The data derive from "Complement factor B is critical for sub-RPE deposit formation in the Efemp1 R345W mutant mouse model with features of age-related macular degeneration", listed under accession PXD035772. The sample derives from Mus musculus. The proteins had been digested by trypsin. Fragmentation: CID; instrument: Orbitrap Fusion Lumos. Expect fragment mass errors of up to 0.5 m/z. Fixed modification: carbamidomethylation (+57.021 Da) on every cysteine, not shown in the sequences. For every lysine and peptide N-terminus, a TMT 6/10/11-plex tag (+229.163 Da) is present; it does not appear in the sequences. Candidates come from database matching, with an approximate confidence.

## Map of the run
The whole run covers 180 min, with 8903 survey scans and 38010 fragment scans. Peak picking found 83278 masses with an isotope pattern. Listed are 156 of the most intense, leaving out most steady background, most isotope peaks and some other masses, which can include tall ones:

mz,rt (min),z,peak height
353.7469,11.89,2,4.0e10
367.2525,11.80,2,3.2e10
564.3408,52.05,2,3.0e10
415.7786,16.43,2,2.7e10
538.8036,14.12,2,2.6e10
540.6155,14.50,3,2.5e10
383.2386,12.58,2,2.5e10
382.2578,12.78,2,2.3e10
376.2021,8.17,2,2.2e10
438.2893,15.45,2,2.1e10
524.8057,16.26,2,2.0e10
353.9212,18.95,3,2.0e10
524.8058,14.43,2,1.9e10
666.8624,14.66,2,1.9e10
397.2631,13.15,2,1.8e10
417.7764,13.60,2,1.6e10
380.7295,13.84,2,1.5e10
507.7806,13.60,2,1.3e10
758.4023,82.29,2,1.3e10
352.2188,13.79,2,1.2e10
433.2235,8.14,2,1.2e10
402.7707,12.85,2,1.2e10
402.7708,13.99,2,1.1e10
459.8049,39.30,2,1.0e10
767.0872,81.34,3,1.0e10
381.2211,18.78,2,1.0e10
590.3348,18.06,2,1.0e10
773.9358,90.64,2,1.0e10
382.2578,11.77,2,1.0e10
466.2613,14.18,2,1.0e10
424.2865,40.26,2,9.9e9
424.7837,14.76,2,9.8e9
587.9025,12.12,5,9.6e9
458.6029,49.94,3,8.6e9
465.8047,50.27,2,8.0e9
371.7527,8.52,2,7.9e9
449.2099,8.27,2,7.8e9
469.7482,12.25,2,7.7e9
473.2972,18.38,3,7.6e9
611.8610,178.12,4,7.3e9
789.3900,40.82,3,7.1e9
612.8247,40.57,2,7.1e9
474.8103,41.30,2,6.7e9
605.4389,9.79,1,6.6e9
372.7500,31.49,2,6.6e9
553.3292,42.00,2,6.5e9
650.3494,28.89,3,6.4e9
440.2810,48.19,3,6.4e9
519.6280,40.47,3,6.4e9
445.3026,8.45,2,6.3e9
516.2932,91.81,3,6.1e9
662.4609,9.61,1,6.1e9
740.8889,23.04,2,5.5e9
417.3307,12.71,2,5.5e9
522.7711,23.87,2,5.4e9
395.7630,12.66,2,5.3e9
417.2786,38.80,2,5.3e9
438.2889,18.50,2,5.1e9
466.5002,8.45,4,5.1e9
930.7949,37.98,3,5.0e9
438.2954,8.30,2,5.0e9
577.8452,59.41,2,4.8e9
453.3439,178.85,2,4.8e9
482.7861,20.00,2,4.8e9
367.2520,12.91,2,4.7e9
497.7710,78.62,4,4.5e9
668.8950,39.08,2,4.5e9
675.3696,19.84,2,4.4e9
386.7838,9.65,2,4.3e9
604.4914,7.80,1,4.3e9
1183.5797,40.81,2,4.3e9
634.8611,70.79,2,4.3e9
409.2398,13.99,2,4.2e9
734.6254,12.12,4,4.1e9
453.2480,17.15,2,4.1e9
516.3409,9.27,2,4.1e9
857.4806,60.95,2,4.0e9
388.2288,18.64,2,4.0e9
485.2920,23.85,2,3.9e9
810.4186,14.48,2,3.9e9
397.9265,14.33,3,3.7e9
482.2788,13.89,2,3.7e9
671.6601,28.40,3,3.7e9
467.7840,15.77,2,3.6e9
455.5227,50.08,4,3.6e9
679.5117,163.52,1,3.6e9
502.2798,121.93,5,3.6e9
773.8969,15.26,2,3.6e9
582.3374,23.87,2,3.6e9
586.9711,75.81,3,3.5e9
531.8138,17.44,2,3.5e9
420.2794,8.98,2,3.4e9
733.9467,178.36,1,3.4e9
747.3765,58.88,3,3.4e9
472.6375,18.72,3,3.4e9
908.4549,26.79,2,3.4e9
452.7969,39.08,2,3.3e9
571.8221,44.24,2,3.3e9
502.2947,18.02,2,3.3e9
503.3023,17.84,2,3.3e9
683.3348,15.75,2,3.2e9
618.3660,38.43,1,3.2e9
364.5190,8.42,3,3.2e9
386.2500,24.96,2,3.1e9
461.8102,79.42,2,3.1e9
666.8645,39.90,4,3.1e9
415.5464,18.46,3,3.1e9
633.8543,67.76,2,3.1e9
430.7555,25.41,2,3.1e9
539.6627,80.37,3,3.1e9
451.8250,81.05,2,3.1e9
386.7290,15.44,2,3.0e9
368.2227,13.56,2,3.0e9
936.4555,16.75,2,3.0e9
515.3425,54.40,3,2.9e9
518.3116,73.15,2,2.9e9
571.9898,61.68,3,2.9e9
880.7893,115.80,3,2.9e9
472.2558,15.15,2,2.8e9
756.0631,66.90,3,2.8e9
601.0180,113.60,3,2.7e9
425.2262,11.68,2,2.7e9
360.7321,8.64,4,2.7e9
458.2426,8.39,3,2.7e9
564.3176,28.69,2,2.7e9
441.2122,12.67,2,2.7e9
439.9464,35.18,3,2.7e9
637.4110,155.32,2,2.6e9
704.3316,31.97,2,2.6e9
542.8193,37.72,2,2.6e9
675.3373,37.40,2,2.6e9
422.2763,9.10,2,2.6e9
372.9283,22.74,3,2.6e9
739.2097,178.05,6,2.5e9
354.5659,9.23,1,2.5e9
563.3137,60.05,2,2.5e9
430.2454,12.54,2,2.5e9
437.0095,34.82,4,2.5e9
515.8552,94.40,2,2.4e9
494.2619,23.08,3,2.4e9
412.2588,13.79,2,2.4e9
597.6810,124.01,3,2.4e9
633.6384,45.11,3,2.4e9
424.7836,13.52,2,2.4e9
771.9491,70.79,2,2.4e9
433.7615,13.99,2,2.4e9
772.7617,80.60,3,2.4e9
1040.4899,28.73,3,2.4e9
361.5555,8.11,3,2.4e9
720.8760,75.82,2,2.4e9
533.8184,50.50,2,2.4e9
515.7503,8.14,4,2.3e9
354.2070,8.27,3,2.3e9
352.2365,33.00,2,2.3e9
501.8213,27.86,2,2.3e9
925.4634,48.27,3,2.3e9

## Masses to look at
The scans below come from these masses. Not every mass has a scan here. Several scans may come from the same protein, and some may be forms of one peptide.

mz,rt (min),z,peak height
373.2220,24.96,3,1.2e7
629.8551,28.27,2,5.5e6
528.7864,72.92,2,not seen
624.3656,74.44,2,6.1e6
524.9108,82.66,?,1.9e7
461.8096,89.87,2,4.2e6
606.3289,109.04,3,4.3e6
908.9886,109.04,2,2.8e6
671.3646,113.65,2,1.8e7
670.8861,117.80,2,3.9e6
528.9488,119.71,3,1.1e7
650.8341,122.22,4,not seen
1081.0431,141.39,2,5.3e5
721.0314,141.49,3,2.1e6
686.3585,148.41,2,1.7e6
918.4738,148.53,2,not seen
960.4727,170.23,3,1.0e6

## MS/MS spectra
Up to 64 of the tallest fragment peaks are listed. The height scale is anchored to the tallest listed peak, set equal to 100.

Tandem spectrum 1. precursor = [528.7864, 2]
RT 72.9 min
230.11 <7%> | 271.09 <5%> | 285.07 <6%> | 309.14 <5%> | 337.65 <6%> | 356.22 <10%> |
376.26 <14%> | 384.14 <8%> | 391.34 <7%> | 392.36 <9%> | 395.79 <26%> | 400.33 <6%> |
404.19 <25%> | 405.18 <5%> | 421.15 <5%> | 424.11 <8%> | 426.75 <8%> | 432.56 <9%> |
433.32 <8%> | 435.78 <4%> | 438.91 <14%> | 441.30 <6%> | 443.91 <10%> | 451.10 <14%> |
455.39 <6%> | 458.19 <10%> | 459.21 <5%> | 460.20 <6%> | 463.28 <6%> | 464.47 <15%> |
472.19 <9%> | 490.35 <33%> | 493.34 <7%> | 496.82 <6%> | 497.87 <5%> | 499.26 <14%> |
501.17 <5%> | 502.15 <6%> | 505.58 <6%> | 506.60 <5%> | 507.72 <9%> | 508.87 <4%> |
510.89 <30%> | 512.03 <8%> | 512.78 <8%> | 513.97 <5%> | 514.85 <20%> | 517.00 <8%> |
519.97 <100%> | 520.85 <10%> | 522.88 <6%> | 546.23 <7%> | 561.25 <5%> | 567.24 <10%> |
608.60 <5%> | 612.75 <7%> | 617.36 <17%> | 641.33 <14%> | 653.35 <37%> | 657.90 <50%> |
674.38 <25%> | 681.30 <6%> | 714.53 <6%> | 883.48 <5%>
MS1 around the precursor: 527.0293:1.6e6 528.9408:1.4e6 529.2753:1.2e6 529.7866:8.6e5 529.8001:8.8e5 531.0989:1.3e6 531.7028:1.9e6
Assignments: none made
Top candidate: not identified

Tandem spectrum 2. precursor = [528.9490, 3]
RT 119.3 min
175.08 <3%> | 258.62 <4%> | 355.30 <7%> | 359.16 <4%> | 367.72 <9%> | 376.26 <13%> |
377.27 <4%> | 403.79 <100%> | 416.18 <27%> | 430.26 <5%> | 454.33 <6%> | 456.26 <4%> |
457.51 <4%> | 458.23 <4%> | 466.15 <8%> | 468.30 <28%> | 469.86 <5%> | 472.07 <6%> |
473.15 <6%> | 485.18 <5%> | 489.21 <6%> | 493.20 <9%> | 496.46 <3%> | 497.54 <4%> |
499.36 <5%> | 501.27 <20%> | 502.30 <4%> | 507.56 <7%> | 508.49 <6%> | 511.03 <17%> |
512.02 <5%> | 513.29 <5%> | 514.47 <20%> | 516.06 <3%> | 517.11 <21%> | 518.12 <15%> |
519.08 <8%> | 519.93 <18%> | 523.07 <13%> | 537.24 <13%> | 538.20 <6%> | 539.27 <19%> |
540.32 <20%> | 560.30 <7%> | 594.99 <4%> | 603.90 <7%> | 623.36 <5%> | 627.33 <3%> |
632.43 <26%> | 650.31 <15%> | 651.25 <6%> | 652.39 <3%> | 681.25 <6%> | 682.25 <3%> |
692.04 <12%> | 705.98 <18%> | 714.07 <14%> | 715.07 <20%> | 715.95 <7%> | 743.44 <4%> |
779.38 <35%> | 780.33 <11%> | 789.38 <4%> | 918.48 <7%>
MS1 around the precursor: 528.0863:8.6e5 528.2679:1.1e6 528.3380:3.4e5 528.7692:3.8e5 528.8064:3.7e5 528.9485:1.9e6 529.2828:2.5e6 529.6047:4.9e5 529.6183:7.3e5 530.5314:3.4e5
Assignments:
| m/z | ion |
|---|---|
| 175.08 | y1 |
| 466.15 | y4 |
| 537.24 | y5 |
| 650.31 | y6 |
| 779.38 | y7 |
| 403.79 | b5++ |
| 468.30 | b6++ |
| 560.30 | b8++ |
| 603.90 | b9++ |
| 632.43 | b10++ |
| 705.98 | b11++ |
| 789.38 | b5-NH3 |
| 523.07 | precursor-H2O+++ |
| 538.20 | y5 M+1 |
| 651.25 | y6 M+1 |
| 780.33 | y7 M+1 |
Top candidate: GRTFDEIASGFR
Conf.: 99%

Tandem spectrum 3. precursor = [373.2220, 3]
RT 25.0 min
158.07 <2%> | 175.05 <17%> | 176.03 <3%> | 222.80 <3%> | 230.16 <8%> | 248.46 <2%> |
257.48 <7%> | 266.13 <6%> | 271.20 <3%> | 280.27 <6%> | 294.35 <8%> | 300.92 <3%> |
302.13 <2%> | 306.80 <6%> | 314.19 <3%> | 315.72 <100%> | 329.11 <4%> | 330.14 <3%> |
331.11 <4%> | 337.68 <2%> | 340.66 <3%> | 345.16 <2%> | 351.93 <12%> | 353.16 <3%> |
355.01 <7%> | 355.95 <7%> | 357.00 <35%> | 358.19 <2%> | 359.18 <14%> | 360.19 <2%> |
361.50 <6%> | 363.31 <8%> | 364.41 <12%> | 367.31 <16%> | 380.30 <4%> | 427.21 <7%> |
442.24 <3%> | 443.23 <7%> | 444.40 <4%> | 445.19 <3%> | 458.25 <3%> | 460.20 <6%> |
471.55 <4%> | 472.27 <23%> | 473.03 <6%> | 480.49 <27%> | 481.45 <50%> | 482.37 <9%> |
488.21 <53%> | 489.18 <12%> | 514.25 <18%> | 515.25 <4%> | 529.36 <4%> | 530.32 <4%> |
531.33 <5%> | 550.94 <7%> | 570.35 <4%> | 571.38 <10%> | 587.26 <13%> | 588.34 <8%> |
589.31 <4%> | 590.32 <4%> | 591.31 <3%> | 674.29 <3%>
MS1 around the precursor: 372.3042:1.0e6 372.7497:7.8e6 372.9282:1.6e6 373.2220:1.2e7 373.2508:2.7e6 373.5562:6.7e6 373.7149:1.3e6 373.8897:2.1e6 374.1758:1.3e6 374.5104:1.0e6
Assignments:
| m/z | ion |
|---|---|
| 175.05 | y1 |
| 531.33 | y4 |
| 315.72 | y5++ |
| 359.18 | b1 |
| 488.21 | b2 |
| 587.26 | b3 |
| 294.35 | b3++ |
| 674.29 | b4 |
| 472.27 | b6++ |
| 514.25 | y4-NH3 |
| 367.31 | precursor-H2O+++ |
| 360.19 | b1 M+1 |
| 489.18 | b2 M+1 |
| 515.25 | y4-NH3 M+1 |
Top candidate: EEVSLRR
Conf.: 99%

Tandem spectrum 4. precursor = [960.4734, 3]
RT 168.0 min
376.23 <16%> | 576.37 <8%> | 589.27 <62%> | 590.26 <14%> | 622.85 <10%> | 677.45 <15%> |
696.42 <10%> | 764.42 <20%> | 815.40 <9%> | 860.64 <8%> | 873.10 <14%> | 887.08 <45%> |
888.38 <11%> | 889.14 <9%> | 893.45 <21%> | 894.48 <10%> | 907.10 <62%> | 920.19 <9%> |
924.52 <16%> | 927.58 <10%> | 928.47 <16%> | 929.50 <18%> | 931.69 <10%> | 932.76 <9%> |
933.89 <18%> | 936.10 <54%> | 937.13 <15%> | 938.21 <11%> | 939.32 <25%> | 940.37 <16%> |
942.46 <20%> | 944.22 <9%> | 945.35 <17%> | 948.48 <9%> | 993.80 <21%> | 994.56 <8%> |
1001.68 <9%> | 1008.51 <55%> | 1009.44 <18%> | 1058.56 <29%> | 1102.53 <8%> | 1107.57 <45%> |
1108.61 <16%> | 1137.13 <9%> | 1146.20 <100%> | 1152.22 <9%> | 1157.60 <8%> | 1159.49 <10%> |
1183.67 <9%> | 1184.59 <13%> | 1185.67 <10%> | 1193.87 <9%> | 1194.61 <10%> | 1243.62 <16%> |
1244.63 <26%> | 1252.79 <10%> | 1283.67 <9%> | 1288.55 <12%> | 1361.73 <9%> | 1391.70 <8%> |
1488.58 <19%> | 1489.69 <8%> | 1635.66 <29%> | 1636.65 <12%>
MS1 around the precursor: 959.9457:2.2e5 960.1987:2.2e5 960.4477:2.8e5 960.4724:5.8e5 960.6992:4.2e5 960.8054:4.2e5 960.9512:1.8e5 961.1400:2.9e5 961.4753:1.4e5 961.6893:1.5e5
Assignments:
| m/z | ion |
|---|---|
| 376.23 | y1 |
| 576.37 | y3 |
| 677.45 | y4 |
| 764.42 | y5 |
| 893.45 | y6 |
| 1008.51 | y7 |
| 1107.57 | y8 |
| 1244.63 | y9 |
| 622.85 | y9++ |
| 1391.70 | y10 |
| 696.42 | y10++ |
| 1146.20 | y18++ |
| 589.27 | b3 |
| 815.40 | b5 |
| 929.50 | b6 |
| 1159.49 | b8 |
| 1288.55 | b9 |
| 1488.58 | b11 |
| 1635.66 | b12 |
| 887.08 | b13++ |
| 936.10 | b14++ |
| 993.80 | b15++ |
| 1058.56 | b16++ |
| 1252.79 | b20++ |
| 1137.13 | y18-H2O++ |
| 927.58 | b14-H2O++ |
| 1243.62 | b20-H2O++ |
| 590.26 | b3 M+1 |
| 894.48 | y6 M+1 |
| 1009.44 | y7 M+1 |
| 1108.61 | y8 M+1 |
| 1489.69 | b11 M+1 |
| 1636.65 | b12 M+1 |
Top candidate: PFDPENTEEAEFHVDESTTVK
Conf.: 99%

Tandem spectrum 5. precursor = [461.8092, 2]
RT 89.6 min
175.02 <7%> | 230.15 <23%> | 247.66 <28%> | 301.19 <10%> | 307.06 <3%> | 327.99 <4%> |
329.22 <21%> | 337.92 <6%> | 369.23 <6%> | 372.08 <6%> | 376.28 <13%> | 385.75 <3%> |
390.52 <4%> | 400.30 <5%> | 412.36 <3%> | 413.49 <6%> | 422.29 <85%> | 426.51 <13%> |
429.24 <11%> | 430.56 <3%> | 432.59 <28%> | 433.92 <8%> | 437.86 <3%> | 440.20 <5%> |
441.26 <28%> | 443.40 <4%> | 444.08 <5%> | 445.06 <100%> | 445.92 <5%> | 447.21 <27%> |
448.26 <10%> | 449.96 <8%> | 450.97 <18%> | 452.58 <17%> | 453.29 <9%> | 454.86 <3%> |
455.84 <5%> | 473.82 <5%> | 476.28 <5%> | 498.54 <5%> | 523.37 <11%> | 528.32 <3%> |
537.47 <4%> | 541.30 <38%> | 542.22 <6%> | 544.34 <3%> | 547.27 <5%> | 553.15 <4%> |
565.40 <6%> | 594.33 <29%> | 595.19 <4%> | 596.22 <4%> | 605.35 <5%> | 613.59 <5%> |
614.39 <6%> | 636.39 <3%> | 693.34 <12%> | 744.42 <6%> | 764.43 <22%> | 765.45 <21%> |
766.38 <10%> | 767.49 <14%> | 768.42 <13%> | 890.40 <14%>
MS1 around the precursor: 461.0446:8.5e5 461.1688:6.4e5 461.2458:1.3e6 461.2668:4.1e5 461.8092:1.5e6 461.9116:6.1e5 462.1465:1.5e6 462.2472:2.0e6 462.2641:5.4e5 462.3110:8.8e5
Assignments: none made
Top candidate: no reliable match

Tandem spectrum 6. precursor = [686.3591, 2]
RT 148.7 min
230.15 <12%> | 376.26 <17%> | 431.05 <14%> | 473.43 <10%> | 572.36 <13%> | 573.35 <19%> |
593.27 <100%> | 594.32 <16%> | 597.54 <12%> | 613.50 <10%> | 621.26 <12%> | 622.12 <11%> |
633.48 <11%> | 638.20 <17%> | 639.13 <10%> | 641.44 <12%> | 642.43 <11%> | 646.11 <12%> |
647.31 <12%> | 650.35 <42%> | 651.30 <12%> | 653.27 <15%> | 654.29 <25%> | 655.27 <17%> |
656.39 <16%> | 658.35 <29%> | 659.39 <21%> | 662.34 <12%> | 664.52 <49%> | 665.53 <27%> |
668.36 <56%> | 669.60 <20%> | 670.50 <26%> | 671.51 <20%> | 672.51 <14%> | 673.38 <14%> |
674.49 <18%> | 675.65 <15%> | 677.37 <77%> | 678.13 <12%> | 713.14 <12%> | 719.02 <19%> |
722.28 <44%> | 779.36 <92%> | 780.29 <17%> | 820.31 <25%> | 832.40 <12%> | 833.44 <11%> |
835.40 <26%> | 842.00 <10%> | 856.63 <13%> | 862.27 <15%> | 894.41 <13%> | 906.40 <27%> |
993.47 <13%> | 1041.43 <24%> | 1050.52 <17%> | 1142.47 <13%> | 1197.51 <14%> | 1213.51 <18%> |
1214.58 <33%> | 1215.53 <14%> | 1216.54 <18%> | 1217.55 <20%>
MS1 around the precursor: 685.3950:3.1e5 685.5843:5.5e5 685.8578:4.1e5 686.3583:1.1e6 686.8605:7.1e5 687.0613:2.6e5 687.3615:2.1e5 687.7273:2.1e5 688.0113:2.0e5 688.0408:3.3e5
Assignments:
| m/z | ion |
|---|---|
| 650.35 | y6 |
| 779.36 | y7 |
| 894.41 | y8 |
| 1041.43 | y9 |
| 593.27 | b3 |
| 722.28 | b4 |
| 835.40 | b5 |
| 906.40 | b6 |
| 993.47 | b7 |
| 1050.52 | b8 |
| 1197.51 | b9 |
| 677.37 | precursor-H2O++ |
| 594.32 | b3 M+1 |
| 651.30 | y6 M+1 |
| 780.29 | y7 M+1 |
Top candidate: TFDEIASGFR
Conf.: 99%

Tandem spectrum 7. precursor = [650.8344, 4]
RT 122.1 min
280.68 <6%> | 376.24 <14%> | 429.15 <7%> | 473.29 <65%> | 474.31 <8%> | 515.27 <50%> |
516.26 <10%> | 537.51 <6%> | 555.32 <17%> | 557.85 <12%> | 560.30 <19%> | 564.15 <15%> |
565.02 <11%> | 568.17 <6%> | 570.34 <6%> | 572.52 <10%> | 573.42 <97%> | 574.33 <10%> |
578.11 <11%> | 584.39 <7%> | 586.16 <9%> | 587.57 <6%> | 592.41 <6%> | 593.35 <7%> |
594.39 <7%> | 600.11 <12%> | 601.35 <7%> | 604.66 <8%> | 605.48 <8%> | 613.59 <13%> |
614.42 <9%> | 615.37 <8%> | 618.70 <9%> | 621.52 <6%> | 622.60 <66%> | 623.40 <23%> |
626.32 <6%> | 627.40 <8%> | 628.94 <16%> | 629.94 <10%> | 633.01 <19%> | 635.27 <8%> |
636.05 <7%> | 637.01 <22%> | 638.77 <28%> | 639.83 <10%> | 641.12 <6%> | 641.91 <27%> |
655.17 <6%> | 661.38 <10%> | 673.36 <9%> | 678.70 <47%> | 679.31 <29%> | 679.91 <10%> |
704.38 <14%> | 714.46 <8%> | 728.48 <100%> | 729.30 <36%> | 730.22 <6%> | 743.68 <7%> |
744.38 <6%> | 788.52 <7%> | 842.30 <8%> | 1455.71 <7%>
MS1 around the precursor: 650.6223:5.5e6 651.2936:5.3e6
Assignments:
| m/z | ion |
|---|---|
| 376.24 | y1 |
| 473.29 | y2 |
| 560.30 | y3 |
| 280.68 | y3++ |
| 661.38 | y4 |
| 573.42 | y9++ |
| 515.27 | b3 |
| 557.85 | b8++ |
| 678.70 | b10++ |
| 1455.71 | b11 |
| 728.48 | b11++ |
| 584.39 | a4 |
| 622.60 | y10++ or b9++ |
| 474.31 | y2 M+1 |
| 516.26 | b3 M+1 |
Top candidate: DVAPPM(ox)EEEIVPGNDTTSPK
Conf.: 90%

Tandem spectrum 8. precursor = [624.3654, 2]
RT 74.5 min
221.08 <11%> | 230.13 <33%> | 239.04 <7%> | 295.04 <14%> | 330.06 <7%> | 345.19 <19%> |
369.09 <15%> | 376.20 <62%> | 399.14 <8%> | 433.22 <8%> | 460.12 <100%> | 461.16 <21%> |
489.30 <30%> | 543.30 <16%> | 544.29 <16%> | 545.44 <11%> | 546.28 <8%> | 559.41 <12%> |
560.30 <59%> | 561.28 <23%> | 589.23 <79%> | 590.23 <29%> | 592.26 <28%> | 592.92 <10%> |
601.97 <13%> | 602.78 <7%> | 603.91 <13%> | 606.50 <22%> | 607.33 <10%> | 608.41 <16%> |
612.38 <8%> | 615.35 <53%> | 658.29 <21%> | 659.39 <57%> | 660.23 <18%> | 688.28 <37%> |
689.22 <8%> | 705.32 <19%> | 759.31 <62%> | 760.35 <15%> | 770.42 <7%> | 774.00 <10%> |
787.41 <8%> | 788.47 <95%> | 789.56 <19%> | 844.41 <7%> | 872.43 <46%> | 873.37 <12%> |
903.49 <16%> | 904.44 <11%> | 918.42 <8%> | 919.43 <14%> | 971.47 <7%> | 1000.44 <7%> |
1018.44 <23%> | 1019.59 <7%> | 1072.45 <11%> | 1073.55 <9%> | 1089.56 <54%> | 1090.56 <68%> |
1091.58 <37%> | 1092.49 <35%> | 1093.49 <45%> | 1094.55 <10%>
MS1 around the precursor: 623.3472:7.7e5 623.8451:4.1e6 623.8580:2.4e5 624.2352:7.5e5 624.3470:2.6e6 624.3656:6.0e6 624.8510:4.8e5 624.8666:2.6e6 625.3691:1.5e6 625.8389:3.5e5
Assignments:
| m/z | ion |
|---|---|
| 376.20 | y1 |
| 489.30 | y2 |
| 560.30 | y3 |
| 659.39 | y4 |
| 330.06 | y4++ |
| 788.47 | y5 |
| 903.49 | y6 |
| 345.19 | b1 |
| 460.12 | b2 |
| 589.23 | b3 |
| 688.28 | b4 |
| 759.31 | b5 |
| 872.43 | b6 |
| 543.30 | y3-NH3 |
| 770.42 | y5-H2O |
| 844.41 | a6 |
| 615.35 | precursor-H2O++ |
| 461.16 | b2 M+1 |
| 590.23 | b3 M+1 |
| 660.23 | y4 M+1 |
| 689.22 | b4 M+1 |
| 760.35 | b5 M+1 |
| 789.56 | y5 M+1 |
| 873.37 | b6 M+1 |
| 904.44 | y6 M+1 |
Top candidate: DDEVAIK
Conf.: 99%

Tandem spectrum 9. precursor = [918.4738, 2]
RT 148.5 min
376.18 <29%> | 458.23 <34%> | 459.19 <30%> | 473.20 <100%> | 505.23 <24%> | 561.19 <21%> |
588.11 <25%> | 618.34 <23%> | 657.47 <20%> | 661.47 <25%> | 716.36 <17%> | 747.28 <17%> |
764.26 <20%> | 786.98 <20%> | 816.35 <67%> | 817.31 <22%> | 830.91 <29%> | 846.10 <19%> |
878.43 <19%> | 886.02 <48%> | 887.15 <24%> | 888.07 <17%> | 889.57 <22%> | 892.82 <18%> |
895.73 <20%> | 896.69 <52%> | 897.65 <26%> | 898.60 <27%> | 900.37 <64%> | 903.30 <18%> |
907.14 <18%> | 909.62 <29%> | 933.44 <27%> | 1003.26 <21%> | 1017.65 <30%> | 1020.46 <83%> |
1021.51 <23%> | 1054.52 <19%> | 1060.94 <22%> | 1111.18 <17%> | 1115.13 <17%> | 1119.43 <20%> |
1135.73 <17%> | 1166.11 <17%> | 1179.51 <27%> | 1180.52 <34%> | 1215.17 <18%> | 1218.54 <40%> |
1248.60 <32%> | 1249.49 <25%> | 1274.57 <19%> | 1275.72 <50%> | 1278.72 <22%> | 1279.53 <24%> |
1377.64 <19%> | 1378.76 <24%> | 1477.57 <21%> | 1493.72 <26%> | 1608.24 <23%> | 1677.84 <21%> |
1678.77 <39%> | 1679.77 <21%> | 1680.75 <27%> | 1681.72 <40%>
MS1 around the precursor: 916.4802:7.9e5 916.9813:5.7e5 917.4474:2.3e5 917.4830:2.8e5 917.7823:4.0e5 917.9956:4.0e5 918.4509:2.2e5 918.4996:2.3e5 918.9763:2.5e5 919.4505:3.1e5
Assignments:
| m/z | ion |
|---|---|
| 376.18 | y1 |
| 505.23 | y2 |
| 618.34 | y3 |
| 747.28 | y4 |
| 933.44 | y5 |
| 1020.46 | y6 |
| 1248.60 | y8 |
| 1477.57 | y10 |
| 473.20 | b2 |
| 588.11 | b3 |
| 816.35 | b5 |
| 903.30 | b6 |
| 1218.54 | b8 |
| 458.23 | y5-H2O++ |
| 909.62 | precursor-H2O++ |
| 817.31 | b5 M+1 |
| 1021.51 | y6 M+1 |
| 1249.49 | y8 M+1 |
Top candidate: ENDLDSWELEK
Conf.: 99%

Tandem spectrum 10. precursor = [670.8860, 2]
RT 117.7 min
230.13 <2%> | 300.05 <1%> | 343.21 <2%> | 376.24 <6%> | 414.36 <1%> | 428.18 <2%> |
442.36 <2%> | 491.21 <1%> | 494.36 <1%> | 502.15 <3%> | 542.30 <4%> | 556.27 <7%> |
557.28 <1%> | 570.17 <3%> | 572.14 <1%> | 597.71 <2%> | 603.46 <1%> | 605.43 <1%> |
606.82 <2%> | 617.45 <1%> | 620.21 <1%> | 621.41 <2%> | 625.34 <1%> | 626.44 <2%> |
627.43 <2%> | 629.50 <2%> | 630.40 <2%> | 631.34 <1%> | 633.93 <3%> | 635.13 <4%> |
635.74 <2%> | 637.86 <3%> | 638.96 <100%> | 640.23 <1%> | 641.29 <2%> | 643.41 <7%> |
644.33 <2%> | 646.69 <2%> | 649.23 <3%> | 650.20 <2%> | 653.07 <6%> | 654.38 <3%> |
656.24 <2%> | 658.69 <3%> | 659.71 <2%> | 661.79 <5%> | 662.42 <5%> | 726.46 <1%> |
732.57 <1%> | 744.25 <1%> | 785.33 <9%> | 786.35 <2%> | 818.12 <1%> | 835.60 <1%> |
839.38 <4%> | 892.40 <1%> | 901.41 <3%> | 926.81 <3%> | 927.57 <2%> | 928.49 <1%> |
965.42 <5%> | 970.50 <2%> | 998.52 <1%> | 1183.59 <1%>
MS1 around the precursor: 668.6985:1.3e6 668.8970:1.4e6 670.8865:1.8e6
Assignments:
| m/z | ion |
|---|---|
| 376.24 | y1 |
| 785.33 | y4 |
| 556.27 | b3 |
| 965.42 | b6 |
| 621.41 | y3-NH3 |
| 661.79 | precursor-H2O++ |
| 557.28 | b3 M+1 |
| 786.35 | y4 M+1 |
Top candidate: LVNM(ox)FDK
Conf.: 90%

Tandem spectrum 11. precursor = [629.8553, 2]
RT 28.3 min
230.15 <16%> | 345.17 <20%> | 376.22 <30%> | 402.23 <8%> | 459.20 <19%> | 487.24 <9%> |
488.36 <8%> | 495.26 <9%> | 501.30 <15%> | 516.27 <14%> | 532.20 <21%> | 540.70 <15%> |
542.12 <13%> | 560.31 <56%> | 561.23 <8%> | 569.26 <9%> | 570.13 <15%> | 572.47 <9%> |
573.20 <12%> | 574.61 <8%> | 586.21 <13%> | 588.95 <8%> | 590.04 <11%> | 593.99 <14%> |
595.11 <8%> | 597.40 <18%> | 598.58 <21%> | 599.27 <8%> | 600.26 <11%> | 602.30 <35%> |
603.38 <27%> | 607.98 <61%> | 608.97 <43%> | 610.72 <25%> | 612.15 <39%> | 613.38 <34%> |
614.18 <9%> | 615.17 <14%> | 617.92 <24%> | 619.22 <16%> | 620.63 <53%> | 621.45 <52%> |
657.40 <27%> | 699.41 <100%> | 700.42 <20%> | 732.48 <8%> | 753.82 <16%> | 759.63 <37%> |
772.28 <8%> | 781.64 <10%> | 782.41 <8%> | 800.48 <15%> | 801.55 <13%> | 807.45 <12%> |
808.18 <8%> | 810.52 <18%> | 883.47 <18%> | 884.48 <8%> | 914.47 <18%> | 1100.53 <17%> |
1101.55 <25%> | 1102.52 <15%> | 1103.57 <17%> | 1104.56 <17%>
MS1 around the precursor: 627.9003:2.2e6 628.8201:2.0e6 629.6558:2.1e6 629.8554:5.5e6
Assignments:
| m/z | ion |
|---|---|
| 376.22 | y1 |
| 602.30 | y3 |
| 699.41 | y4 |
| 800.48 | y5 |
| 914.47 | y6 |
| 345.17 | b1 |
| 459.20 | b2 |
| 560.31 | b3 |
| 657.40 | b4 |
| 883.47 | b6 |
| 487.24 | y2-H2O |
| 532.20 | a3 |
| 620.63 | precursor-H2O++ |
| 561.23 | b3 M+1 |
| 700.42 | y4 M+1 |
| 884.48 | b6 M+1 |
Top candidate: DNTPPEK
Conf.: 75%
Runners-up: none of these, 25%

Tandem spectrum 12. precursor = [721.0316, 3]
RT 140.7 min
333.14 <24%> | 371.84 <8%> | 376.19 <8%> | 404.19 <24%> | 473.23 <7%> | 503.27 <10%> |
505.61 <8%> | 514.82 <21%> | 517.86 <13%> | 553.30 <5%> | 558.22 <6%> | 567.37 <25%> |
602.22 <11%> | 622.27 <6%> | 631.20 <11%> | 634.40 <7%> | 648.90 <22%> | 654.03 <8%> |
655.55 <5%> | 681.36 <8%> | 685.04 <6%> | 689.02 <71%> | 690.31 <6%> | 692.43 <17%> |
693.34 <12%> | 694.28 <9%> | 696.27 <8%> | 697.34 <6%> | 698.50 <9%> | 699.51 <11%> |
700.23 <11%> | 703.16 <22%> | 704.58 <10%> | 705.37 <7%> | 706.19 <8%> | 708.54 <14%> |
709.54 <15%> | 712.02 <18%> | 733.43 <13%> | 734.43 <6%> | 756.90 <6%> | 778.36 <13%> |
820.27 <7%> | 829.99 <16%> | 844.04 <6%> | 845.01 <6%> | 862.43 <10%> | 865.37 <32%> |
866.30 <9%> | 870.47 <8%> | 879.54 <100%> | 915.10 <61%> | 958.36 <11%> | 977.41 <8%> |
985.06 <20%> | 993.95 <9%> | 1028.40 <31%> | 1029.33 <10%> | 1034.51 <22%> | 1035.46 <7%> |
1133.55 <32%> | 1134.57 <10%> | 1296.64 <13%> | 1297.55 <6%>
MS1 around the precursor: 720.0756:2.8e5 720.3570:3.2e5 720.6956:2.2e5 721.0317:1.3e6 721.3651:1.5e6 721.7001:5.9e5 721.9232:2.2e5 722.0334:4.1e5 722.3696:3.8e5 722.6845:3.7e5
Assignments:
| m/z | ion |
|---|---|
| 333.14 | y3 |
| 404.19 | y4 |
| 503.27 | y5 |
| 631.20 | y6 |
| 778.36 | y7 |
| 865.37 | y8 |
| 1028.40 | y9 |
| 514.82 | y9++ |
| 634.40 | b3 |
| 733.43 | b4 |
| 862.43 | b5 |
| 977.41 | b6 |
| 1034.51 | b7 |
| 517.86 | b7++ |
| 1133.55 | b8 |
| 567.37 | b8++ |
| 1296.64 | b9 |
| 648.90 | b9++ |
| 692.43 | b10++ |
| 829.99 | b12++ |
| 879.54 | b13++ |
| 915.10 | b14++ |
| 958.36 | b15++ |
| 993.95 | b16++ |
| 558.22 | b8-H2O++ |
| 756.90 | b11-H2O++ |
| 870.47 | b13-H2O++ |
| 985.06 | b16-H2O++ |
| 734.43 | b4 M+1 |
| 866.30 | y8 M+1 |
| 1029.33 | y9 M+1 |
| 1035.46 | b7 M+1 |
| 1134.57 | b8 M+1 |
| 1297.55 | b9 M+1 |
Top candidate: LQYVEDGVYSM(ox)QVASAR
Conf.: 99%

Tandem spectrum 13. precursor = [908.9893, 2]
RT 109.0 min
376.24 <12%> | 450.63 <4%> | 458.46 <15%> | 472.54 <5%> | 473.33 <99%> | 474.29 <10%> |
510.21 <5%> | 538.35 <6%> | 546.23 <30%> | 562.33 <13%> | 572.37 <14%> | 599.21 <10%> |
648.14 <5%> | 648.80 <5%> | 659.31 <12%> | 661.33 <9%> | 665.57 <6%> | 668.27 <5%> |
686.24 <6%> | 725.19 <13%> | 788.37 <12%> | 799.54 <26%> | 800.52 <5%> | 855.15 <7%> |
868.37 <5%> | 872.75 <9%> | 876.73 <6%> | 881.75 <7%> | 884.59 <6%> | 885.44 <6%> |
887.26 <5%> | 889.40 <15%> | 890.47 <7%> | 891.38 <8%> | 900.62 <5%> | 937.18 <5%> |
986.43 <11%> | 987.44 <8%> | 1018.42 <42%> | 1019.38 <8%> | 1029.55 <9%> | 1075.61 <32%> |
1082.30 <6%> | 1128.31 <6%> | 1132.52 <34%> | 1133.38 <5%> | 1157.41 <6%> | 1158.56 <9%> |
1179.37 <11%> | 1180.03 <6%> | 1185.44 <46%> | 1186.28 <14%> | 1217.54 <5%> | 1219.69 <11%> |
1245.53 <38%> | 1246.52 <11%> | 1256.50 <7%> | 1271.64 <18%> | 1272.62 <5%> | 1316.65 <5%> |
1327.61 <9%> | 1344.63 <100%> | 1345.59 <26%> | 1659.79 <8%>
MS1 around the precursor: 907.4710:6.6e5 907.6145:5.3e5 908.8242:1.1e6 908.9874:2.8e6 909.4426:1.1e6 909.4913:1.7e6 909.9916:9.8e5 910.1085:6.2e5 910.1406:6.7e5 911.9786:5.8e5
Assignments:
| m/z | ion |
|---|---|
| 376.24 | y1 |
| 473.33 | y2 |
| 572.37 | y3 |
| 799.54 | y5 |
| 1029.55 | y7 |
| 1158.56 | y8 |
| 1271.64 | y9 |
| 546.23 | b3 |
| 659.31 | b4 |
| 788.37 | b5 |
| 1018.42 | b7 |
| 1132.52 | b8 |
| 1245.53 | b9 |
| 1344.63 | b10 |
| 885.44 | b6-H2O |
| 1327.61 | b10-NH3 |
| 1217.54 | a9 |
| 1316.65 | a10 |
| 474.29 | y2 M+1 |
| 800.52 | y5 M+1 |
| 1019.38 | b7 M+1 |
| 1133.38 | b8 M+1 |
| 1246.52 | b9 M+1 |
| 1272.62 | y9 M+1 |
| 1345.59 | b10 M+1 |
Top candidate: NSDIEDDNIVPK
Conf.: 99%

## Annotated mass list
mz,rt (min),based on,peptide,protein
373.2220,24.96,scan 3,EEVSLRR,Smc3
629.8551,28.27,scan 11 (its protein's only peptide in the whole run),DNTPPEK (uncertain),"Rnf213, if the peptide is right (rests on one peptide)"
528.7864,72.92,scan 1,unknown,-
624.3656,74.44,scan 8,DDEVAIK,Znfx1
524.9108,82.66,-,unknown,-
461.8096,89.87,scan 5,unknown,-
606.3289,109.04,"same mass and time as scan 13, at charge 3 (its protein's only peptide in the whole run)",NSDIEDDNIVPK,Appl2 (rests on one peptide)
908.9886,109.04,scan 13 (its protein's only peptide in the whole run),NSDIEDDNIVPK,Appl2 (rests on one peptide)
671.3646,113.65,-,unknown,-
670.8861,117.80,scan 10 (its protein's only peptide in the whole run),LVNM(ox)FDK,Ric8a (rests on one peptide)
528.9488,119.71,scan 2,GRTFDEIASGFR,Slc2a1
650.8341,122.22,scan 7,DVAPPM(ox)EEEIVPGNDTTSPK,Map4
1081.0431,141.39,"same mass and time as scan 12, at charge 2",LQYVEDGVYSM(ox)QVASAR,Ckap4
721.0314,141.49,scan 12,LQYVEDGVYSM(ox)QVASAR,Ckap4
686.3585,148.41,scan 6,TFDEIASGFR,Slc2a1
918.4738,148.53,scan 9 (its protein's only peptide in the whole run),ENDLDSWELEK,C2cd2 (rests on one peptide)
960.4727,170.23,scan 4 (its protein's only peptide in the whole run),PFDPENTEEAEFHVDESTTVK,Serpina1a (or a close relative) (rests on one peptide)

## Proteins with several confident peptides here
- Scans 2 and 6: 2 peptides of Solute carrier family 2, facilitated glucose transporter member 1 (Slc2a1, P17809). These scans cover residues 457-468 of its 492 residues.